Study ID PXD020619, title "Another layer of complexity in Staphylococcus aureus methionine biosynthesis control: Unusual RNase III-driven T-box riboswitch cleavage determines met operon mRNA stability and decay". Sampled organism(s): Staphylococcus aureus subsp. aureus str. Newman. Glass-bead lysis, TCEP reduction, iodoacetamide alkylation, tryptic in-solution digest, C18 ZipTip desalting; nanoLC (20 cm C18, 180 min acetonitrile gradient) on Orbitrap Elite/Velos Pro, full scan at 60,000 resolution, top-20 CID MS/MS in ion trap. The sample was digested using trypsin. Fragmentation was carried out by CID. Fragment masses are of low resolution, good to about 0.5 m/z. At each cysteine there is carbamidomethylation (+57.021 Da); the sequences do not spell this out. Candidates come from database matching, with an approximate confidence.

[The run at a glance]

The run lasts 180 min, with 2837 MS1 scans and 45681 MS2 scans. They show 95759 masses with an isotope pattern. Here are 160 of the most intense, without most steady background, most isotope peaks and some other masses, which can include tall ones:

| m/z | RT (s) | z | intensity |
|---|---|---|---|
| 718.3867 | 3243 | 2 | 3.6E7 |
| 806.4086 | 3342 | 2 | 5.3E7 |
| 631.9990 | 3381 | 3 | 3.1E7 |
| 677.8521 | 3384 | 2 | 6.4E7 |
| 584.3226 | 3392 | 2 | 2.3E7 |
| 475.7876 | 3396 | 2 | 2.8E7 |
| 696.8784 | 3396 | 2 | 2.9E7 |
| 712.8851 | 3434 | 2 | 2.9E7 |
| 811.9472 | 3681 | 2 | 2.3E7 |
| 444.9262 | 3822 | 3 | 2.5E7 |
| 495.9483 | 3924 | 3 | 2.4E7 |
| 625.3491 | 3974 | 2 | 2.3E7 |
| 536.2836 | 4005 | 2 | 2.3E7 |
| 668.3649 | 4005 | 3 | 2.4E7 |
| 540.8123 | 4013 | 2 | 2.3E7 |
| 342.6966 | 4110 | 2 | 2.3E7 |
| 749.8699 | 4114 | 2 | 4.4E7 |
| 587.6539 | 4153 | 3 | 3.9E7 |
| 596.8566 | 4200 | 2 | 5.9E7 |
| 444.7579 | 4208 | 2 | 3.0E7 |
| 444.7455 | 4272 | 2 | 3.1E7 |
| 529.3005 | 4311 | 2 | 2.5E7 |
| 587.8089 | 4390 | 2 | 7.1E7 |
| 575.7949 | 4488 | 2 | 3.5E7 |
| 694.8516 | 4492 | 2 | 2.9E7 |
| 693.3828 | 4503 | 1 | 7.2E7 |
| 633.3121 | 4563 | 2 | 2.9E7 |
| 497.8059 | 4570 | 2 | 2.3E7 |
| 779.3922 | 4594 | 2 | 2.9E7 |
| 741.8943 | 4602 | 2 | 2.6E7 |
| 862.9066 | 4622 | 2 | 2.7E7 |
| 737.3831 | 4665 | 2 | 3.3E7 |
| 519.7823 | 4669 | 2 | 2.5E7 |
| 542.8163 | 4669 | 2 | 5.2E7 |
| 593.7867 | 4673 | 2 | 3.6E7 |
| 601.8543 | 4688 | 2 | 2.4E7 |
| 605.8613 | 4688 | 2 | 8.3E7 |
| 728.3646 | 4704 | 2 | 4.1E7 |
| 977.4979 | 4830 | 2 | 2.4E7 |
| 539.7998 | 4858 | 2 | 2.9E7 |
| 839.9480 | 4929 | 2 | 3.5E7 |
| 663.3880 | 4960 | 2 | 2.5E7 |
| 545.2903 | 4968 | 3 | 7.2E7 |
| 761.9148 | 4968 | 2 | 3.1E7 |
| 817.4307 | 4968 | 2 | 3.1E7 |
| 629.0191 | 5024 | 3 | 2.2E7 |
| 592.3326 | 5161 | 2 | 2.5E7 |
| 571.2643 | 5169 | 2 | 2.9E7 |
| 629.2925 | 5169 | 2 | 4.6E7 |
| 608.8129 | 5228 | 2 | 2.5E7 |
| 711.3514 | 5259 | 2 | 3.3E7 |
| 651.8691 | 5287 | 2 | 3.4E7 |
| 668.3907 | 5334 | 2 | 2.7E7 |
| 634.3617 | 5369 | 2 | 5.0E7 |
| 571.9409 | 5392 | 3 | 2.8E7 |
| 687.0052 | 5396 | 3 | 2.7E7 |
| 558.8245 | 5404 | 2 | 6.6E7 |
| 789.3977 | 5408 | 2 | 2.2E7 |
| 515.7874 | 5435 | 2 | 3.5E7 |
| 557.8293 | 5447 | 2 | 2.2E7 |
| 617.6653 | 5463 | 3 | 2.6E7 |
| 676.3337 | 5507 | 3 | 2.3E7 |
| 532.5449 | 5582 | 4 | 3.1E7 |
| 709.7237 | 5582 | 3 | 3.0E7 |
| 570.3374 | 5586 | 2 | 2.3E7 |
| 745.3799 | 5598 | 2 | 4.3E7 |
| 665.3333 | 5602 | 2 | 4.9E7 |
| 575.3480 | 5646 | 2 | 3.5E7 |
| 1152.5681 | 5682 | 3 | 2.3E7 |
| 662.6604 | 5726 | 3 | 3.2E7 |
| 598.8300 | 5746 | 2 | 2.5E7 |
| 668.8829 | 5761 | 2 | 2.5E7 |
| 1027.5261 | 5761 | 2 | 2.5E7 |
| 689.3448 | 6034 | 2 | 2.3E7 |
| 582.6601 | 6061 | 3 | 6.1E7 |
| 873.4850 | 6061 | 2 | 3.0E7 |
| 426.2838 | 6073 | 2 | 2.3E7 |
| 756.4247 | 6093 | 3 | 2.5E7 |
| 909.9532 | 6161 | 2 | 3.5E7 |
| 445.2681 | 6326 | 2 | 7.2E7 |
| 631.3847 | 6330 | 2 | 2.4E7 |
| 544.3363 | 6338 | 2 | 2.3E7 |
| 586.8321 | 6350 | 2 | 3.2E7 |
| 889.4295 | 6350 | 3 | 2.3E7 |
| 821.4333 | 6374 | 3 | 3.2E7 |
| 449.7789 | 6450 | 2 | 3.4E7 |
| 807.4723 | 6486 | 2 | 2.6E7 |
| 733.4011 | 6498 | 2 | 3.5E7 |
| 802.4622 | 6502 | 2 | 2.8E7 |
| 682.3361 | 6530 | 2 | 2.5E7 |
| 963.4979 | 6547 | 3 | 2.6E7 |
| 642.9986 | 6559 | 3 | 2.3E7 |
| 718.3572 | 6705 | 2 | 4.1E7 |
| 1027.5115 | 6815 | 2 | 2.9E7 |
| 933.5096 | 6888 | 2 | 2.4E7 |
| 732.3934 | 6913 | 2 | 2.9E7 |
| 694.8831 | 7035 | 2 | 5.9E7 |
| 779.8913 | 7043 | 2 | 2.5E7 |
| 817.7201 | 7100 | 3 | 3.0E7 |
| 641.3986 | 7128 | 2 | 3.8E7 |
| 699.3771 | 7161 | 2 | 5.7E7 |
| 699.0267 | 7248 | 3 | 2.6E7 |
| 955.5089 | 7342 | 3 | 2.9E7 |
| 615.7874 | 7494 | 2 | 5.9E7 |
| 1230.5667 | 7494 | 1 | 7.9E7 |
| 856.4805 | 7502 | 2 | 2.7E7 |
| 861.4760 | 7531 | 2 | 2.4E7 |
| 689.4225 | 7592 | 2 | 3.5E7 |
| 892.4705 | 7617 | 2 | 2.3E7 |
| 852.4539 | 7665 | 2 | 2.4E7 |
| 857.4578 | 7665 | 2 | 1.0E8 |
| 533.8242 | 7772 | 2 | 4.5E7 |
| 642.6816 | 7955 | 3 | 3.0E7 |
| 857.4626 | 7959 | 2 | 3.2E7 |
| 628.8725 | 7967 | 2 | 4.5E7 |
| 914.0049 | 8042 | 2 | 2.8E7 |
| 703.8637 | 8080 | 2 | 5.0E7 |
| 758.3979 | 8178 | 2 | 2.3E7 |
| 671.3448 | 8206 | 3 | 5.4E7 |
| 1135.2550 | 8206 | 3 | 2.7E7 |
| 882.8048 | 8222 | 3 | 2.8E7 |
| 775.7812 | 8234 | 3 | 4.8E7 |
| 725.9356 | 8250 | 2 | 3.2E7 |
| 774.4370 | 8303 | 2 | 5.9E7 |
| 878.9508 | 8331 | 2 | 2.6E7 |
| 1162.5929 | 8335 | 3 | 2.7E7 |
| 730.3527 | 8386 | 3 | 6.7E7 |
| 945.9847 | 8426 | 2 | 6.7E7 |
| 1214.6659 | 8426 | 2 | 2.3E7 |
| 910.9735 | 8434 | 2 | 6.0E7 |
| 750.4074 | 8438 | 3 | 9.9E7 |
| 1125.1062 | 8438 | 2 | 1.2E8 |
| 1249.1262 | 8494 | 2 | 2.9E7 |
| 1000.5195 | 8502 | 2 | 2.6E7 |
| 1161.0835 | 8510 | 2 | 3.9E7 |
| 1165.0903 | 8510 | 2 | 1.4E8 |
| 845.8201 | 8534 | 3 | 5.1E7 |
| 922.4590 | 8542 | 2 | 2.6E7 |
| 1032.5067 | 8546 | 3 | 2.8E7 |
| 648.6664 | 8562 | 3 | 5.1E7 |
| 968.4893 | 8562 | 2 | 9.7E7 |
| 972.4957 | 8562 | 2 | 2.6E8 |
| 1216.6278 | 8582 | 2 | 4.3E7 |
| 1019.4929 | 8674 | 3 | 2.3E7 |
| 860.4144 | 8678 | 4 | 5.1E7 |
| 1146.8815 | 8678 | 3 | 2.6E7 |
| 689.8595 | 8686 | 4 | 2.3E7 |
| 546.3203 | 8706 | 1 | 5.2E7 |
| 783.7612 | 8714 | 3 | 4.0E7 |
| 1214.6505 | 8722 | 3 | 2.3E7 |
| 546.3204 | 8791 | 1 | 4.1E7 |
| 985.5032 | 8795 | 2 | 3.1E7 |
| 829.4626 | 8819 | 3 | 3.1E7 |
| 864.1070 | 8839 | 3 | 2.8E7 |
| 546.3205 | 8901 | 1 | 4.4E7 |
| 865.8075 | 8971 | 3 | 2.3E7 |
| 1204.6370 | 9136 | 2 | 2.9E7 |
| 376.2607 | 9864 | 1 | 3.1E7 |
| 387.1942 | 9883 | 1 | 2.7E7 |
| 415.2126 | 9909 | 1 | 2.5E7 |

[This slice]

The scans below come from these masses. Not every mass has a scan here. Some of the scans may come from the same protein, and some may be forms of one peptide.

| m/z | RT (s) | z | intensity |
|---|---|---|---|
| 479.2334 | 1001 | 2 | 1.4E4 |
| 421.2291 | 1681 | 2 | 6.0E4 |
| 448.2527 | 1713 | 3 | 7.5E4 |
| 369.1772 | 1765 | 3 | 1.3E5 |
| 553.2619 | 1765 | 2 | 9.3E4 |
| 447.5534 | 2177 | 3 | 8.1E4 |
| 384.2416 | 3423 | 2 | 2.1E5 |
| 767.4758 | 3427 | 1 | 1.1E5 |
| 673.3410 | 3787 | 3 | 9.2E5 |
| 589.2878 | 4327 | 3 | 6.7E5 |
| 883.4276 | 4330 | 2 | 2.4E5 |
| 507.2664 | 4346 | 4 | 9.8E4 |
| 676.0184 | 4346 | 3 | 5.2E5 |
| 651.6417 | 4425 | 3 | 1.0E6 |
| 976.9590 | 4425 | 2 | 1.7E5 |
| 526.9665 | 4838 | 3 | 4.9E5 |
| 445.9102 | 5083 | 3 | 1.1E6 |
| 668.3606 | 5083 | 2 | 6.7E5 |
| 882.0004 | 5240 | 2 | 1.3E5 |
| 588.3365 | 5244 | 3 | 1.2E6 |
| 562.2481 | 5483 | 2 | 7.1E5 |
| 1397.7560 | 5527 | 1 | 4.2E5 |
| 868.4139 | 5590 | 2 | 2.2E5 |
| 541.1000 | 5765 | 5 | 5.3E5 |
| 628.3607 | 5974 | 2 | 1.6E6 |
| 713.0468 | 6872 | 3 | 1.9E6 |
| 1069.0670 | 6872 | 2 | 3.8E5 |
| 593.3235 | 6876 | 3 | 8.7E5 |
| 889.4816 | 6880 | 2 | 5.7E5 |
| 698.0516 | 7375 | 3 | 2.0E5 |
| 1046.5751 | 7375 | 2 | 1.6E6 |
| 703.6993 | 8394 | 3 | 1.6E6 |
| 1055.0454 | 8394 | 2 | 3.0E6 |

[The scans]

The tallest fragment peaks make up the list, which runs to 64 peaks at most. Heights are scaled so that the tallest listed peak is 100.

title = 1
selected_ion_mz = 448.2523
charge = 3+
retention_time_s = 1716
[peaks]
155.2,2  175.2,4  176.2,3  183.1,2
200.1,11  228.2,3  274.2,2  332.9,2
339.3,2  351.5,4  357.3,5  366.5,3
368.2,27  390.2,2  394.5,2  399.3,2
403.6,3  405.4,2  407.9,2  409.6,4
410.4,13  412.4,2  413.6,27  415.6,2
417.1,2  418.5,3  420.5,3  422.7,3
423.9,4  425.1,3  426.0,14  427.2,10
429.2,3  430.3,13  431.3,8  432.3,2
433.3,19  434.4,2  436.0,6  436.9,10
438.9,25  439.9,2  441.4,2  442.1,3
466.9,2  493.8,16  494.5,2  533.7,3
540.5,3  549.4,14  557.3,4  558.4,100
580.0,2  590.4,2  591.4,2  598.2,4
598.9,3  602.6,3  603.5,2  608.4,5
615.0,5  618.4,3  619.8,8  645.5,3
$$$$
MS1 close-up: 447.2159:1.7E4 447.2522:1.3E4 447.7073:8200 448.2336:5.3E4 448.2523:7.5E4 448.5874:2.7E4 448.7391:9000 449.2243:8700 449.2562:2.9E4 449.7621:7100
Leading candidate: NIEK[+8.0142]DAALER[+10.0083]R[+10.0083] [0.99]
From: ATP-dependent Clp protease ATP-binding subunit ClpC (clpC, Q99W78)
Annotation: b2+ 228.2, y2+ 351.5, b3+ 357.3, y6++ 368.2, y10+++ 410.4, y7++ 426.0, y9-H2O++ 549.4, y9++ 558.4, b5+ 608.4

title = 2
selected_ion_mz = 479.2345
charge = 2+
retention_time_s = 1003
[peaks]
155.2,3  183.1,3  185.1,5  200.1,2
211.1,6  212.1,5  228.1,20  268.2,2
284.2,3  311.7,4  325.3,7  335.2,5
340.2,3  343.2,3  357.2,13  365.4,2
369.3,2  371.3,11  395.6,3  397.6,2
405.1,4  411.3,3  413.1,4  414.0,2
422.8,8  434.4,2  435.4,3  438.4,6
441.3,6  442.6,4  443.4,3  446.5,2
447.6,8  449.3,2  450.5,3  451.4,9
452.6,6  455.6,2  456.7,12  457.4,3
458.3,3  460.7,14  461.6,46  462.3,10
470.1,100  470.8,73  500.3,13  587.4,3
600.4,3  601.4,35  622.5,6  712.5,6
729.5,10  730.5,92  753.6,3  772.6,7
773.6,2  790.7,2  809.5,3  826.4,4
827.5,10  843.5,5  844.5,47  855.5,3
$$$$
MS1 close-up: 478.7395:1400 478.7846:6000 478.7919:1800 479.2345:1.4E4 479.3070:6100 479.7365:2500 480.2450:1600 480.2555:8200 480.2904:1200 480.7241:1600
Leading candidate: INETESEK[+8.0142] [0.99]
From: ATP-dependent Clp protease ATP-binding subunit ClpC (clpC, Q99W78)
Annotation: y1+ 155.2, a2+ 200.1, b2-NH3+ 211.1, b2+ 228.1, y2+ 284.2, b3-NH3+ 340.2, b3+ 357.2, y3+ 371.3, y7++ 422.8, b4-NH3+ 441.3, precursor-H2O++ 470.1, y4+ 500.3, b5+ 587.4, y5+ 601.4, y6-H2O+ 712.5, y6+ 730.5, y7-H2O+ 826.4, y7-NH3+ 827.5, y7+ 844.5

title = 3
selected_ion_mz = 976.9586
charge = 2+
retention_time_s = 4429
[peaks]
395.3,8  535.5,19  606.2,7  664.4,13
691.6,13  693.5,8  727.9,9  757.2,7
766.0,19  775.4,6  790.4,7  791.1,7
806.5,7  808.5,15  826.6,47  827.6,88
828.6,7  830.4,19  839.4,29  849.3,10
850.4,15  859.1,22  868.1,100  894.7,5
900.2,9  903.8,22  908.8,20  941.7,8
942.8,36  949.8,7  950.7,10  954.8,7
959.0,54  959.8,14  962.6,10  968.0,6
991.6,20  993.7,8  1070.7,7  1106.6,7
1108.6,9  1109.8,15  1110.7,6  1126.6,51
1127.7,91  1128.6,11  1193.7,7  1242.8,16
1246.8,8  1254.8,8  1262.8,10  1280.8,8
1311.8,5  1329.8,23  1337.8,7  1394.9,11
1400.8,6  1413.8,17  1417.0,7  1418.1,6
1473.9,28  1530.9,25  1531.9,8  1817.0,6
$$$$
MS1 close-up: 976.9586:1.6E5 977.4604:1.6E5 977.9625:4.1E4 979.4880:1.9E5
Leading candidate: FAGFGGSSDGQDYETIR[+10.0083]K[+8.0142] [0.99]
From: ATP-dependent Clp protease ATP-binding subunit ClpC (clpC, Q99W78)
Annotation: a4+ 395.3, y4+ 535.5, b7-H2O+ 606.2, y5+ 664.4, b8-H2O+ 693.5, y14-H2O++ 757.2, y14++ 766.0, b9-H2O+ 808.5, b9+ 826.6, y6+ 827.6, y6+ isotope 828.6, y16-H2O++ 859.1, y16++ 868.1, y17-H2O++ 894.7, b17++ 900.2, y17++ 903.8, y7+ 942.8, b11-H2O+ 993.7, y8+ 1070.7, b12-H2O+ 1108.6, y9-H2O+ or b12-NH3+ 1109.8, b12+ 1126.6, y9+ 1127.7, y9+ isotope 1128.6, y10+ 1242.8, y11-H2O+ 1311.8, y11+ 1329.8, b14-H2O+ 1400.8, y12+ 1417.0, y12+ isotope 1418.1, y13+ 1473.9, y14+ 1530.9, y14+ isotope 1531.9

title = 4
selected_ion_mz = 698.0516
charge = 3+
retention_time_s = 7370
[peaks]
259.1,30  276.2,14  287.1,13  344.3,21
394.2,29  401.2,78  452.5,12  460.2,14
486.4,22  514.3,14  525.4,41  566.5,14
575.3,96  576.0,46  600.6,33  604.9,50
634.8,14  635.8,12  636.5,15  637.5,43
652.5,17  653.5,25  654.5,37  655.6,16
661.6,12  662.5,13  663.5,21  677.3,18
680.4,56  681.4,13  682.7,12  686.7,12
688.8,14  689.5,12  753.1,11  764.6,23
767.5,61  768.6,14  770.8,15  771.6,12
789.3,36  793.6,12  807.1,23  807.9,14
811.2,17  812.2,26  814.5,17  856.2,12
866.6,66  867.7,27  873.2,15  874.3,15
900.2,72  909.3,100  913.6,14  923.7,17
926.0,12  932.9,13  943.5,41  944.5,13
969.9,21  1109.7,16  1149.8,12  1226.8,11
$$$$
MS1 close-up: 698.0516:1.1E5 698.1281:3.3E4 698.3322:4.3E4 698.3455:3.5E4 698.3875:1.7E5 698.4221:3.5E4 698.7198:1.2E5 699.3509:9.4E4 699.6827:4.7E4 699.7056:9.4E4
Leading candidate: FQPVQVDEPSVVDTVAILK[+8.0142] [0.99]
From: ATP-dependent Clp protease ATP-binding subunit ClpC (clpC, Q99W78)
Annotation: b2-NH3+ 259.1, b2+ 276.2, y4+ 452.5, y11++ 575.3, b5+ 600.6, b11-H2O++ 604.9, y6+ 652.5, b12-H2O++ 654.5, b12++ 663.5, y7+ 767.5, y7+ isotope 768.6, y15++ 811.2, b7+ 814.5, y8+ 866.6, y8+ isotope 867.7, y17++ 909.3, b8+ 943.5, b8+ isotope 944.5, b18++ 969.9, y11+ 1149.8, b11+ 1226.8

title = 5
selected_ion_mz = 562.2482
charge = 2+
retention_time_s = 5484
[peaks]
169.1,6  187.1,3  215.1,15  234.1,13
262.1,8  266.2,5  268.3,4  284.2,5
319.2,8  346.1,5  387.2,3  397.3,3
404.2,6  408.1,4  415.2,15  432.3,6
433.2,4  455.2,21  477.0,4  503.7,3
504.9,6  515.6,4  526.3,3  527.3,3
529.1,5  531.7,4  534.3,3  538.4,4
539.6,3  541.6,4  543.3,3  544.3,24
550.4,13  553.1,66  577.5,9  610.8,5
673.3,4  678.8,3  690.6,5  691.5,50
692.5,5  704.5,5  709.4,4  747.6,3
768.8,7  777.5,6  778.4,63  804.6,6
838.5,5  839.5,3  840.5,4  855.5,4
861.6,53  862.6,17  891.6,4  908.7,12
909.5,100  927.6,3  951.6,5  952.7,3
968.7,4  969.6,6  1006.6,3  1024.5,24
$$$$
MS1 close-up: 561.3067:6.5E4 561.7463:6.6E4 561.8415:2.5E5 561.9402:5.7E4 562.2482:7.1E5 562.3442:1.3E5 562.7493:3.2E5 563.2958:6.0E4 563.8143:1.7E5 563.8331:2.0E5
Leading candidate: VDMSEFMEK[+8.0142] [0.95]; else VDMSFEMEK[+8.0142] [0.05]
Two adjacent residues could be the other way round.
From: ATP-dependent Clp protease ATP-binding subunit ClpC (clpC, Q99W78)
Annotation under the best match: a2+ 187.1, b2+ 215.1, y2-H2O+ 266.2, y2+ 284.2, y3-H2O+ 397.3, y3+ 415.2, y7++ 455.2, b5-H2O+ or y4-H2O+ 544.3, precursor-H2O++ 553.1, y5-H2O+ 673.3, y5+ 691.5, y5+ isotope 692.5, b6+ 709.4, y6+ 778.4, b7+ 840.5, y7-H2O+ 891.6, y7+ 909.5, b8-H2O+ 951.6, b8-H2O+ isotope 952.7, b8+ 969.6, y8-H2O+ 1006.6, y8+ 1024.5

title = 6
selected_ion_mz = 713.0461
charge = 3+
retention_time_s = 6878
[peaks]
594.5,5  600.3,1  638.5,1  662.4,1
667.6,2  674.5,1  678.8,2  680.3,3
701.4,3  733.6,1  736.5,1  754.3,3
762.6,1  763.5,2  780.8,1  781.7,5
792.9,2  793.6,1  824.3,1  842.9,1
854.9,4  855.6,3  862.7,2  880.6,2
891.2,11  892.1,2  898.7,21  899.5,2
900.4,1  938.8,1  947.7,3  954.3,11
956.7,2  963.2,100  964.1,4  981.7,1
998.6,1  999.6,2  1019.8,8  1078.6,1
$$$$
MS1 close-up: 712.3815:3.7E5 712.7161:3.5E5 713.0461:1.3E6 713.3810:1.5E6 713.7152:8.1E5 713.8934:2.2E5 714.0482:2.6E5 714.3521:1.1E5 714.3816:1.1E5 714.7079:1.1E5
Leading candidate: VLESFNITEDK[+8.0142]VIEEVEK[+8.0142] [0.90]
From: ATP-dependent Clp protease ATP-binding subunit ClpC (clpC, Q99W78)
Annotation: y17+++ 680.3, y6+ 754.3, y13++ 781.7, y14++ 854.9, y15++ 898.7, y16-H2O++ 954.3, y16++ 963.2, y17++ 1019.8

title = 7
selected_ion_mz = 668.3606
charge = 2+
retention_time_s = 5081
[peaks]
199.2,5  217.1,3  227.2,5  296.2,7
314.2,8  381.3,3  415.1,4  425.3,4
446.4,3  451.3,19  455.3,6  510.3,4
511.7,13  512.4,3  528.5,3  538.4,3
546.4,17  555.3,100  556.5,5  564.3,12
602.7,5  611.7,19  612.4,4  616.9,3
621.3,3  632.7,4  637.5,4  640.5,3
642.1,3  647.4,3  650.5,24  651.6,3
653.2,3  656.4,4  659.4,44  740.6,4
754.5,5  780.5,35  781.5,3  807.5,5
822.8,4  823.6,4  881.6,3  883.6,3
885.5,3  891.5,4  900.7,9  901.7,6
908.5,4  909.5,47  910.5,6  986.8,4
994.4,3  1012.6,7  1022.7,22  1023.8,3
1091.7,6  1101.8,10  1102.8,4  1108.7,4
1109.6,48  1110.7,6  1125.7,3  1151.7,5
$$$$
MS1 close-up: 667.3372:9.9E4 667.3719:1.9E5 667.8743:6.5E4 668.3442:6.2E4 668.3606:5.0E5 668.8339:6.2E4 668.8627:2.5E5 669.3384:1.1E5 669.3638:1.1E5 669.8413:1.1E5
Leading candidate: LLSLEDTLHER[+10.0083] [0.99]
From: ATP-dependent Clp protease ATP-binding subunit ClpC (clpC, Q99W78)
Annotation: a2+ 199.2, b2+ 227.2, y2+ or b3+ 314.2, y3+ 451.3, y7++ 455.3, y8++ or b9++ 511.7, b5-H2O+ 538.4, y4-H2O+ or y9-H2O++ 546.4, y9++ 555.3, y4+ 564.3, y10++ 611.7, y5-H2O+ 647.4, precursor-H2O++ 659.4, b7-H2O+ 754.5, y6+ 780.5, y6+ isotope 781.5, b8+ 885.5, y7-H2O+ 891.5, y7+ 909.5, y7+ isotope 910.5, b9+ or y8+ 1022.7, y9-H2O+ 1091.7, y9+ 1109.6, y9+ isotope 1110.7, b10+ 1151.7

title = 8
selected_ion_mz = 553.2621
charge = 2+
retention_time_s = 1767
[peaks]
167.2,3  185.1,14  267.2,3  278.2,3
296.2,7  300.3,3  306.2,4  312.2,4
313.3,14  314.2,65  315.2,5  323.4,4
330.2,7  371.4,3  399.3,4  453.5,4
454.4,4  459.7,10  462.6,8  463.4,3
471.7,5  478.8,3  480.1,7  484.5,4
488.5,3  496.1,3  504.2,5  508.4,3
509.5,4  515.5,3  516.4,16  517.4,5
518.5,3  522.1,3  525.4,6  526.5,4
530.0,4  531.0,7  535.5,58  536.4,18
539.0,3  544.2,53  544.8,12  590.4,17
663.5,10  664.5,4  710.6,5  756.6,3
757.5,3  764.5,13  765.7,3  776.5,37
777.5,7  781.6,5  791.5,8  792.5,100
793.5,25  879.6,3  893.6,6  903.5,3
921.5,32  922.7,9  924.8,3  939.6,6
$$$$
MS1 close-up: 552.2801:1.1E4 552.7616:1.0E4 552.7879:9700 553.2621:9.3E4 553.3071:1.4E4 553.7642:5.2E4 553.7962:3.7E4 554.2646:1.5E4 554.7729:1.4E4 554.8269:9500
Leading candidate: YR[+10.0083]GEFEER[+10.0083] [0.99]
From: ATP-dependent Clp protease ATP-binding subunit ClpC (clpC, Q99W78) (or a close relative)
Annotation: y1+ 185.1, b2-H2O+ 312.2, b2-NH3+ 313.3, y2+ 314.2, b2+ 330.2, b4+ 516.4, b4+ isotope 517.4, precursor-H2O++ 544.2, y4+ 590.4, b5+ 663.5, b5+ isotope 664.5, a6+ 764.5, y6+ 776.5, y6+ isotope 777.5, b6+ 792.5, b6+ isotope 793.5, b7-H2O+ 903.5, b7+ 921.5, b7+ isotope 922.7

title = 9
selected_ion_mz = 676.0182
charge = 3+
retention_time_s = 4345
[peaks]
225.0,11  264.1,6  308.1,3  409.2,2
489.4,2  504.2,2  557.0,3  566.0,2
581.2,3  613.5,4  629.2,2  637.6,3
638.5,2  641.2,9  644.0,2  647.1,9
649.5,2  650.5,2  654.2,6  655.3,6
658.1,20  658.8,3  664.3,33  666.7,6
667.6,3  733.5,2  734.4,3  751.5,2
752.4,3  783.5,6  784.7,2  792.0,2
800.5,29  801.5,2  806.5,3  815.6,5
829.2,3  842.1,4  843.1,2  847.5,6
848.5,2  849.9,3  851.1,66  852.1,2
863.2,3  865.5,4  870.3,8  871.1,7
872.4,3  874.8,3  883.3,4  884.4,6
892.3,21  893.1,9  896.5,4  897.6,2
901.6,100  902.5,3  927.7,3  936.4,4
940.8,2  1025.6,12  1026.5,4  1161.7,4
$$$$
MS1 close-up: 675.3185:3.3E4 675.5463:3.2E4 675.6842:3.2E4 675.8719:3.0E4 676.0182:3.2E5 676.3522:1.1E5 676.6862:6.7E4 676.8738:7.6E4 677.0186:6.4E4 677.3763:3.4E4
Leading candidate: SHTTPNNLK[+8.0142]EIEQEIEK[+8.0142] [0.99]
From: ATP-dependent Clp protease ATP-binding subunit ClpC (clpC, Q99W78)
Annotation: b2+ 225.0, b3-H2O+ 308.1, b4-H2O+ 409.2, y16-H2O+++ 641.2, y16+++ 647.1, b7-H2O+ 734.4, b7+ 752.4, y6+ 783.5, y6+ isotope 784.7, y13++ 800.5, b14++ 815.6, b8-H2O+ 847.5, b8-H2O+ isotope 848.5, y14++ 851.1, b8+ 865.5, y7+ 896.5, y7+ isotope 897.6, y15++ 901.6, y8+ 1025.6, y8+ isotope 1026.5, y9+ 1161.7

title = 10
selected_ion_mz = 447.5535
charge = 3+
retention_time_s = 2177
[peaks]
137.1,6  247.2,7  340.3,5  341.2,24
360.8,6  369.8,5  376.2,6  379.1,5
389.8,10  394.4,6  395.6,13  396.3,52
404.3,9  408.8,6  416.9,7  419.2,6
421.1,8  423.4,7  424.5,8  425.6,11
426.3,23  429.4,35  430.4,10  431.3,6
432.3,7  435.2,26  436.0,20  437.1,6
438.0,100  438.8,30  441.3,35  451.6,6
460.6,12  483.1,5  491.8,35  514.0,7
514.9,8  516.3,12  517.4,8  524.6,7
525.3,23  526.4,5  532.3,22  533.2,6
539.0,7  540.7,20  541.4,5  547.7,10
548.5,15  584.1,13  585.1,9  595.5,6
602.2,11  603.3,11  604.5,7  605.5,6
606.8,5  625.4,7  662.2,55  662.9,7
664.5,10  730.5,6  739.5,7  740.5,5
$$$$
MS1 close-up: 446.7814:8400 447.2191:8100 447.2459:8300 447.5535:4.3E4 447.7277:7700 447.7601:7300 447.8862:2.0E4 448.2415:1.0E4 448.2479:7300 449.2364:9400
Leading candidate: QYEEAK[+8.0142]NEWK[+8.0142] [0.99]
From: ATP-dependent Clp protease ATP-binding subunit ClpC (clpC, Q99W78)
Annotation: y1-H2O+ 137.1, y2+ 341.2, y5++ 360.8, y6++ 396.3, b3+ 421.1, y7++ 460.6, b8-H2O++ 491.8, y8++ 525.3, b4-H2O+ 532.3, y4+ 584.1, b5-H2O+ 603.3, y9++ 606.8

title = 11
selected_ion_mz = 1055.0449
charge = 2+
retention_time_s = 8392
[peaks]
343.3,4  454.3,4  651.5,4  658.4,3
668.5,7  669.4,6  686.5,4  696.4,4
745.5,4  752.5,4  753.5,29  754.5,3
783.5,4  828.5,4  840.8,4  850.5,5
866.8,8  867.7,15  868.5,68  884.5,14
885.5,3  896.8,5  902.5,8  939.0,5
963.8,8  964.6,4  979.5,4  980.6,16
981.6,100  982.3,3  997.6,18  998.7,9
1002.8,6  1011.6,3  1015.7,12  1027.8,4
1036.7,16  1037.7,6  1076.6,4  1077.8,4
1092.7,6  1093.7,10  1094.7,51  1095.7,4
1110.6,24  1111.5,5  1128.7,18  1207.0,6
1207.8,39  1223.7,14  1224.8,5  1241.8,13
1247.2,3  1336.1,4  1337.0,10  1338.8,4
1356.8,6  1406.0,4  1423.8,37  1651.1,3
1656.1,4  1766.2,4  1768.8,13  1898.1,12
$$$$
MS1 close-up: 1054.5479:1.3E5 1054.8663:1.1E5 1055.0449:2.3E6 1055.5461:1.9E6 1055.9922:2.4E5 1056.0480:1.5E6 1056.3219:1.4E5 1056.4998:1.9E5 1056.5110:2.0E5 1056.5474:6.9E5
Leading candidate: TIEDNLSELILDGNQIEGK[+8.0142] [0.99]
From: ATP-dependent Clp protease ATP-binding subunit ClpC (clpC, Q99W78)
Annotation: y4+ 454.3, a6+ 658.4, b6-H2O+ 668.5, b6+ 686.5, y6+ 696.4, a7+ 745.5, y7+ 753.5, y7+ isotope 754.5, y8-H2O+ 850.5, y8+ 868.5, b8-H2O+ 884.5, b8+ 902.5, y9+ 981.6, b9-H2O+ 997.6, b9-H2O+ isotope 998.7, b9+ 1015.7, y10-H2O+ 1076.6, y10-NH3+ 1077.8, y10+ 1094.7, y10+ isotope 1095.7, b10-H2O+ 1110.6, b10-H2O+ isotope 1111.5, b10+ 1128.7, y11+ 1207.8, b11-H2O+ 1223.7, b11+ 1241.8, y12+ 1337.0, b12-H2O+ 1338.8, b12+ 1356.8, y13+ 1423.8, y15+ 1651.1, b15+ 1656.1, b17+ 1898.1

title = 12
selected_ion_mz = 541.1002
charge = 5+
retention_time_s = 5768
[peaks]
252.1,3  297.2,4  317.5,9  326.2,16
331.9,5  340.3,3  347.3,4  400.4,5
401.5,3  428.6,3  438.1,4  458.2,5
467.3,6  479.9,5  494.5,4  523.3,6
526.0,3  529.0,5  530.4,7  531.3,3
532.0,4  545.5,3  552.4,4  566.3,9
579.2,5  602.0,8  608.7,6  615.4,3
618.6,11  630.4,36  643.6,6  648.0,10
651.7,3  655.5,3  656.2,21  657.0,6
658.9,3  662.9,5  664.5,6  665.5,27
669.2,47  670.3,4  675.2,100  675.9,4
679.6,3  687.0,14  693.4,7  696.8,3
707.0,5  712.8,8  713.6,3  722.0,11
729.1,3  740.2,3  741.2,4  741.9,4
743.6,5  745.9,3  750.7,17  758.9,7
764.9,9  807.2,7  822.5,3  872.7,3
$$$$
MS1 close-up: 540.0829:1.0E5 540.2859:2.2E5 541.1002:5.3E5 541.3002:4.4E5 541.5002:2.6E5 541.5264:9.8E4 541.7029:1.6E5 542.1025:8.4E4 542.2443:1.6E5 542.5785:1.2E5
Leading candidate: LNHSNIGTEHLLLGLMK[+8.0142]EPEGIAAK[+8.0142] [0.99]
From: ATP-dependent Clp protease ATP-binding subunit ClpC (clpC, Q99W78)
Annotation: y3+ 297.2, y5+ 467.3, b5+ 566.3, y11++ 602.0, y12++ 630.4, y18+++ or b12-H2O++ 656.2, b12++ 665.5, y19-H2O+++ 669.2, y19+++ 675.2, y13++ 687.0, y7+ 693.4, y20+++ or b13-H2O++ 712.8, b13++ 722.0, b14++ 750.7, b21+++ 764.9, y8+ 822.5

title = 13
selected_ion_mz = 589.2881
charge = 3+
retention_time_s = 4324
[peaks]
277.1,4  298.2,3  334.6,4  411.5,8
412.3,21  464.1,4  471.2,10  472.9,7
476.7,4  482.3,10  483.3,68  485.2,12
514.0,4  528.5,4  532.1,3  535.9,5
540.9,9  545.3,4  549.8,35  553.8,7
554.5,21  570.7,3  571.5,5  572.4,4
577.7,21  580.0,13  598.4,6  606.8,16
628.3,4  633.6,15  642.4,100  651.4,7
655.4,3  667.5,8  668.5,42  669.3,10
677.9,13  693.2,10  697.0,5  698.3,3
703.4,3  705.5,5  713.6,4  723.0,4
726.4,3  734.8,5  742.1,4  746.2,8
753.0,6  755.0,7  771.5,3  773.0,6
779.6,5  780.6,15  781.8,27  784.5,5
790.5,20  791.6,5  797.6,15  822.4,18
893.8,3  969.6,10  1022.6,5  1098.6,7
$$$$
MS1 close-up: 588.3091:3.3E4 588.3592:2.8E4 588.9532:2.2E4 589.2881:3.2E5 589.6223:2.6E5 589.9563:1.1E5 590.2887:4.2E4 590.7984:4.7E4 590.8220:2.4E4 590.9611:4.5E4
Leading candidate: DAAVHAQEFENAANLR[+10.0083] [0.99]
From: ATP-dependent Clp protease ATP-binding subunit ClpC (clpC, Q99W78)
Annotation: y2+ 298.2, y3+ 412.3, y8++ 472.9, y4+ 483.3, b9++ 485.2, b10-H2O++ 540.9, b10++ 549.8, y5+ 554.5, b11++ 606.8, b12-H2O++ 633.6, b12++ 642.4, y6-NH3+ 651.4, y6+ 668.5, y6+ isotope 669.3, b13++ 677.9, b7+ 693.2, y12++ 705.5, y13++ 755.0, y7-H2O+ 779.6, y14++ 790.5, y7+ 797.6, b8+ 822.4, b9+ 969.6, b10+ 1098.6

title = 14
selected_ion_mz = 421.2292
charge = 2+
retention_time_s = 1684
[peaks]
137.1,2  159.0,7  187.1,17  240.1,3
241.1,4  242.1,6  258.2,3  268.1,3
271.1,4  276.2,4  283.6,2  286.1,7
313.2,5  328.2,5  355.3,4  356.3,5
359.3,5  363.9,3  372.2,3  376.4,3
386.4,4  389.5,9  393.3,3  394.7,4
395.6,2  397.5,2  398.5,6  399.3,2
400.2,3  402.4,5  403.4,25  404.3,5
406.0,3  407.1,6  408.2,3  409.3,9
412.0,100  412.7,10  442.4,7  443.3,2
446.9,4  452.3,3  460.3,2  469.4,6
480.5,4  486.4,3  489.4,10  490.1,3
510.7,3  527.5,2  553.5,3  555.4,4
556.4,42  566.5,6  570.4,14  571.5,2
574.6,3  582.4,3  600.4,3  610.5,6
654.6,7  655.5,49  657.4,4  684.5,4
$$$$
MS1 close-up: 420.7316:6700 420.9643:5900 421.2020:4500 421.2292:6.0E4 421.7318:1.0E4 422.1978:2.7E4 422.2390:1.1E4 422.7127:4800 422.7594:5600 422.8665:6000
Leading candidate: DAVNSISK[+8.0142] [0.99]
From: ATP-dependent Clp protease ATP-binding subunit ClpC (clpC, Q99W78)
Annotation: y1-H2O+ 137.1, b2+ 187.1, y2+ 242.1, a3+ 258.2, b3-H2O+ 268.1, b3+ 286.1, y3+ 355.3, b4+ 400.2, precursor-H2O++ 412.0, y4+ 442.4, y4+ isotope 443.3, y5+ 556.4, b6+ 600.4, y6+ 655.5

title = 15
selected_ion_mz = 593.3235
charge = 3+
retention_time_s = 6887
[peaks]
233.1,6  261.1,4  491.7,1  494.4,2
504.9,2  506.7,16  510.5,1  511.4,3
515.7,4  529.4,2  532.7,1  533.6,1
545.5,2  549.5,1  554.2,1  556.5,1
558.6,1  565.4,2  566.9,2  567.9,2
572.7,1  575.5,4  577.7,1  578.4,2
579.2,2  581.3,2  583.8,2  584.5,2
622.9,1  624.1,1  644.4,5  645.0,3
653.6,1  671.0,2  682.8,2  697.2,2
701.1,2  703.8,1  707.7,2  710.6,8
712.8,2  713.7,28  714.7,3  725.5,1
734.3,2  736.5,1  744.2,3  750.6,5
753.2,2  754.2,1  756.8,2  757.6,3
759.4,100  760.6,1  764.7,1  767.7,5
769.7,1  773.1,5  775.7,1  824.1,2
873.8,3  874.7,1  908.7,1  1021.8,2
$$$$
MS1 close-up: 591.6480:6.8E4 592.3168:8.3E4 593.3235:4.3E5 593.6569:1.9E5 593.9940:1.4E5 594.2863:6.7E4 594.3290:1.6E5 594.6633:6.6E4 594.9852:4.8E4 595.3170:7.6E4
Leading candidate: FLPDK[+8.0142]AIDLIDEASSK[+8.0142] [0.99]
From: ATP-dependent Clp protease ATP-binding subunit ClpC (clpC, Q99W78)
Annotation: a2+ 233.1, b2+ 261.1, y14+++ 506.7, y6+ 644.4, y14-H2O++ 750.6, y7+ 757.6, y14++ 759.4

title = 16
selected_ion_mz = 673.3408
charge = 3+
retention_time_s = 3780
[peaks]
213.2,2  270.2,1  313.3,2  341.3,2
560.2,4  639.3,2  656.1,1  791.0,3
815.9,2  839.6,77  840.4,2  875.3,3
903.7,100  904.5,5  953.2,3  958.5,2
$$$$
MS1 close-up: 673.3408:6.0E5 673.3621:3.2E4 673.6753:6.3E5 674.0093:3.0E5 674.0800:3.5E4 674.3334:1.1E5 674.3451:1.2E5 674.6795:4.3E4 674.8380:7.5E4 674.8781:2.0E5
Leading candidate: LVGAPPGYVGHDDGGQLTEK[+8.0142] [0.90]
From: ATP-dependent Clp protease ATP-binding subunit ClpC (clpC, Q99W78)
Annotation: b2+ 213.2, b3+ 270.2, b4+ 341.3, y16+++ 560.2, y15++ 791.0, y16++ 839.6, y17++ 875.3, y18++ 903.7, y19++ 953.2

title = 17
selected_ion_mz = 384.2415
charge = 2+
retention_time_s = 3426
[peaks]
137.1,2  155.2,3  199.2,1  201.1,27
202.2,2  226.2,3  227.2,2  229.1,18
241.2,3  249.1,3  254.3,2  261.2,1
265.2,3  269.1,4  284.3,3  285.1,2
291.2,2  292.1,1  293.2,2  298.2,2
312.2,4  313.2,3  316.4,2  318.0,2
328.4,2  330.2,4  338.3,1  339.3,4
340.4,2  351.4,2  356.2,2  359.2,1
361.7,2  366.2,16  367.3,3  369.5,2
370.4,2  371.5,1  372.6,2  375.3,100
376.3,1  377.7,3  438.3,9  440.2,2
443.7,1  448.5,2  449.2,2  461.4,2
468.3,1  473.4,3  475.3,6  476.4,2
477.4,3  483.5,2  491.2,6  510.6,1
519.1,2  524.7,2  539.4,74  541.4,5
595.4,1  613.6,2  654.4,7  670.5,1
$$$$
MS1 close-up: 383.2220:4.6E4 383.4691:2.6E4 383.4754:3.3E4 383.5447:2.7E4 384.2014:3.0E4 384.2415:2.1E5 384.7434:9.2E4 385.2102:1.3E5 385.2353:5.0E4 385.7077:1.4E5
Leading candidate: DLTVIAK[+8.0142] [0.95]
From: ATP-dependent Clp protease ATP-binding subunit ClpC (clpC, Q99W78)
Annotation: y1-H2O+ 137.1, y1+ 155.2, a2+ 201.1, y2+ 226.2, b2+ 229.1, b3-H2O+ 312.2, b3+ 330.2, y3+ 339.3, precursor-H2O++ 375.3, y4+ 438.3, y5+ 539.4

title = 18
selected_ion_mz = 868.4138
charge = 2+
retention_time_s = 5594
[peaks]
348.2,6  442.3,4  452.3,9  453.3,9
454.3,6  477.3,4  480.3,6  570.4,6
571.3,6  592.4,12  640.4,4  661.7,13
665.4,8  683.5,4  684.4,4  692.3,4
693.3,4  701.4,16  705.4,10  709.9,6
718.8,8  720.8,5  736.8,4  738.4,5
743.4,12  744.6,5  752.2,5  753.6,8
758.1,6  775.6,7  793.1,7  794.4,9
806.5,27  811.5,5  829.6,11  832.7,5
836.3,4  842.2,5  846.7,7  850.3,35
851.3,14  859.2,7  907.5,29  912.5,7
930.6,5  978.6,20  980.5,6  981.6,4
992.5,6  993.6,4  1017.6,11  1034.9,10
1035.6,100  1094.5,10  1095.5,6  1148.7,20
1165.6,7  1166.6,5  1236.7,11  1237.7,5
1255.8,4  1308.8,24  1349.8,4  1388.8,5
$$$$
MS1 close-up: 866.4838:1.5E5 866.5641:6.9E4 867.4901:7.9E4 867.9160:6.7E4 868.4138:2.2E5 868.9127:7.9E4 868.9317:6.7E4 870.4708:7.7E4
Leading candidate: GELQCIGATTLDEYR[+10.0083] [0.99]
From: ATP-dependent Clp protease ATP-binding subunit ClpC (clpC, Q99W78)
Annotation: y2+ 348.2, y3+ 477.3, b5-H2O+ 570.4, y4+ 592.4, b6-H2O+ 683.5, b6+ 701.4, y5+ 705.4, y13++ 775.6, y6+ 806.5, b8-H2O+ 811.5, b8+ 829.6, y7+ 907.5, b9-H2O+ 912.5, b9+ 930.6, y8+ 978.6, y9-H2O+ 1017.6, y9+ 1035.6, y10+ 1148.7, y11+ 1308.8, b13+ 1388.8

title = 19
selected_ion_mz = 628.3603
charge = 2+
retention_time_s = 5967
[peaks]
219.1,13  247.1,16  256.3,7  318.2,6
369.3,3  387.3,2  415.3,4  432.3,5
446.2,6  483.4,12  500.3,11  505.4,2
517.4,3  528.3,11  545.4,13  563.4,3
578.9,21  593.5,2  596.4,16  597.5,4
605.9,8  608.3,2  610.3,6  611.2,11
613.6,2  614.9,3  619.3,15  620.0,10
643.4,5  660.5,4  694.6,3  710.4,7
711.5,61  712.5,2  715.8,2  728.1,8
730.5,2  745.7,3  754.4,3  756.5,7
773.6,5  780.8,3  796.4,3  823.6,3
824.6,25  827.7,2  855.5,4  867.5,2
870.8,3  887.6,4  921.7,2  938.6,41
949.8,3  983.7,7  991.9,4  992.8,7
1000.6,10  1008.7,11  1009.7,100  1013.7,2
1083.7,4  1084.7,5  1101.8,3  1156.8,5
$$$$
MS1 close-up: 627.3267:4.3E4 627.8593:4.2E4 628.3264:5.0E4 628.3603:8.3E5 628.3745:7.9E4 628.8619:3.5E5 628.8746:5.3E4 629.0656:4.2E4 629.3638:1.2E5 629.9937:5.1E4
Leading candidate: VFANLDLNITK[+8.0142] [0.99]
From: ATP-dependent Clp protease ATP-binding subunit ClpC (clpC, Q99W78)
Annotation: a2+ 219.1, b2+ 247.1, y2+ 256.3, b3+ 318.2, y3+ 369.3, b4-NH3+ 415.3, b4+ 432.3, y4+ 483.4, y9++ 505.4, a5+ 517.4, b5-NH3+ 528.3, b5+ 545.4, y10++ 578.9, y5+ 596.4, y5+ isotope 597.5, precursor-H2O++ 619.3, b6-NH3+ 643.4, b6+ 660.5, y6+ 711.5, y6+ isotope 712.5, b7-NH3+ 756.5, b7+ 773.6, y7+ 824.6, b8+ 887.6, y8+ 938.6, b9+ 1000.6, y9+ 1009.7, b10-H2O+ 1083.7, b10-NH3+ 1084.7, b10+ 1101.8, y10+ 1156.8

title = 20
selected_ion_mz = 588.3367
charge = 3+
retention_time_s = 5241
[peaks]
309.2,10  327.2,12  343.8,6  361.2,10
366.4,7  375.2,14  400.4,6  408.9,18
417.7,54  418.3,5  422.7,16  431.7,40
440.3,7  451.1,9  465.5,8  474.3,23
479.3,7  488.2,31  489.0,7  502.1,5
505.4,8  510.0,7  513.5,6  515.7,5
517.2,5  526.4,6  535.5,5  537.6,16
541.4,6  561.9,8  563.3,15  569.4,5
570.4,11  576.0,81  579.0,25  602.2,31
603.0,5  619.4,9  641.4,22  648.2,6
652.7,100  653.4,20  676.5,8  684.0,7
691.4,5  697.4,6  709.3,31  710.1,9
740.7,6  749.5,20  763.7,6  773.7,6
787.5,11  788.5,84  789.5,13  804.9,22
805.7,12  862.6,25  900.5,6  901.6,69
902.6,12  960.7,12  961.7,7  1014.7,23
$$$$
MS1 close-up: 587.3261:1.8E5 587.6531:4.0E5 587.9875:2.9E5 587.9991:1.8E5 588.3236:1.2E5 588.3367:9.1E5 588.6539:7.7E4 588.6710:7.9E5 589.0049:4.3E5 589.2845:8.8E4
Leading candidate: R[+10.0083]K[+8.0142]PYSVILFDEIEK[+8.0142] [0.99]
From: ATP-dependent Clp protease ATP-binding subunit ClpC (clpC, Q99W78)
Annotation: b6++ or b9+++ 375.2, b3+ 400.4, b7++ 431.7, y4+ 526.4, b9++ 561.9, b4+ 563.3, b10++ 619.4, y5+ 641.4, b11++ 684.0, b12++ 740.7, b6+ 749.5, y6+ 788.5, y6+ isotope 789.5, b7+ 862.6, y7+ 901.6, y7+ isotope 902.6, y8+ 1014.7

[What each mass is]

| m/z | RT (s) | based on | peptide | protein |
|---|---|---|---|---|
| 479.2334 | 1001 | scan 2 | INETESEK[+8.0142] | clpC |
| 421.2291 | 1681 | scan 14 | DAVNSISK[+8.0142] | clpC |
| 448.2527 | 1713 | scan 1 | NIEK[+8.0142]DAALER[+10.0083]R[+10.0083] | clpC |
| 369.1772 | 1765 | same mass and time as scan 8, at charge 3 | YR[+10.0083]GEFEER[+10.0083] | clpC (or a close relative) |
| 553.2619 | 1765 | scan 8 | YR[+10.0083]GEFEER[+10.0083] | clpC (or a close relative) |
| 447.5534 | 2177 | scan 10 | QYEEAK[+8.0142]NEWK[+8.0142] | clpC |
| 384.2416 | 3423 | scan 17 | DLTVIAK[+8.0142] | clpC |
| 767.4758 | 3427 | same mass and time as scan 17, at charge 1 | DLTVIAK[+8.0142] | clpC |
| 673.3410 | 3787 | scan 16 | LVGAPPGYVGHDDGGQLTEK[+8.0142] | clpC |
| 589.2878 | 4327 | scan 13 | DAAVHAQEFENAANLR[+10.0083] | clpC |
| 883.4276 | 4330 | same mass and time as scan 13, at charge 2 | DAAVHAQEFENAANLR[+10.0083] | clpC |
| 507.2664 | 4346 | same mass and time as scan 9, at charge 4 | SHTTPNNLK[+8.0142]EIEQEIEK[+8.0142] | clpC |
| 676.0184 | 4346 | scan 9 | SHTTPNNLK[+8.0142]EIEQEIEK[+8.0142] | clpC |
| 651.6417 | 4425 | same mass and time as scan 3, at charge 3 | FAGFGGSSDGQDYETIR[+10.0083]K[+8.0142] | clpC |
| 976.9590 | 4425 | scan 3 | FAGFGGSSDGQDYETIR[+10.0083]K[+8.0142] | clpC |
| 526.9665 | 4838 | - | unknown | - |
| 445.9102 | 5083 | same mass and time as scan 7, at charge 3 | LLSLEDTLHER[+10.0083] | clpC |
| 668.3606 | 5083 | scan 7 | LLSLEDTLHER[+10.0083] | clpC |
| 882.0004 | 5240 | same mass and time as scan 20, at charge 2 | R[+10.0083]K[+8.0142]PYSVILFDEIEK[+8.0142] | clpC |
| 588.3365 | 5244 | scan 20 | R[+10.0083]K[+8.0142]PYSVILFDEIEK[+8.0142] | clpC |
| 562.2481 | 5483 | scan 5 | VDMSEFMEK[+8.0142] | clpC |
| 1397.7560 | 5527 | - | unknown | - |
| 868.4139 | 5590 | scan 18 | GELQCIGATTLDEYR[+10.0083] | clpC |
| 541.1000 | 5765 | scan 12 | LNHSNIGTEHLLLGLMK[+8.0142]EPEGIAAK[+8.0142] | clpC |
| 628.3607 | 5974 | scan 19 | VFANLDLNITK[+8.0142] | clpC |
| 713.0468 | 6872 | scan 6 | VLESFNITEDK[+8.0142]VIEEVEK[+8.0142] | clpC |
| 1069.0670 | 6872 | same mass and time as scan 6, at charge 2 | VLESFNITEDK[+8.0142]VIEEVEK[+8.0142] | clpC |
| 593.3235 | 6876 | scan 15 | FLPDK[+8.0142]AIDLIDEASSK[+8.0142] | clpC |
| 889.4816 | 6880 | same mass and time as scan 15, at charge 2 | FLPDK[+8.0142]AIDLIDEASSK[+8.0142] | clpC |
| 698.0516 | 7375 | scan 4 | FQPVQVDEPSVVDTVAILK[+8.0142] | clpC |
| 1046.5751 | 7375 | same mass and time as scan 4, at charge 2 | FQPVQVDEPSVVDTVAILK[+8.0142] | clpC |
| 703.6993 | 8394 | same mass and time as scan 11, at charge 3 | TIEDNLSELILDGNQIEGK[+8.0142] | clpC |
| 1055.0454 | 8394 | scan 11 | TIEDNLSELILDGNQIEGK[+8.0142] | clpC |

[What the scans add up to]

- Scans 1, 2, 3, 4, 5, 6, 7, 8, 9, 10, 11, 12, 13, 14, 15, 16, 17, 18, 19 and 20: 20 peptides of ATP-dependent Clp protease ATP-binding subunit ClpC (clpC, Q99W78). These scans cover residues 24-66, 123-133, 169-175, 253-260, 307-321, 323-352, 386-401, 406-422, 428-443, 452-461, 491-509, 515-522, 572-580, 586-605, 608-621, 670-687 and 772-790 of its 818 residues. 1 of the peptides could also come from a close relative.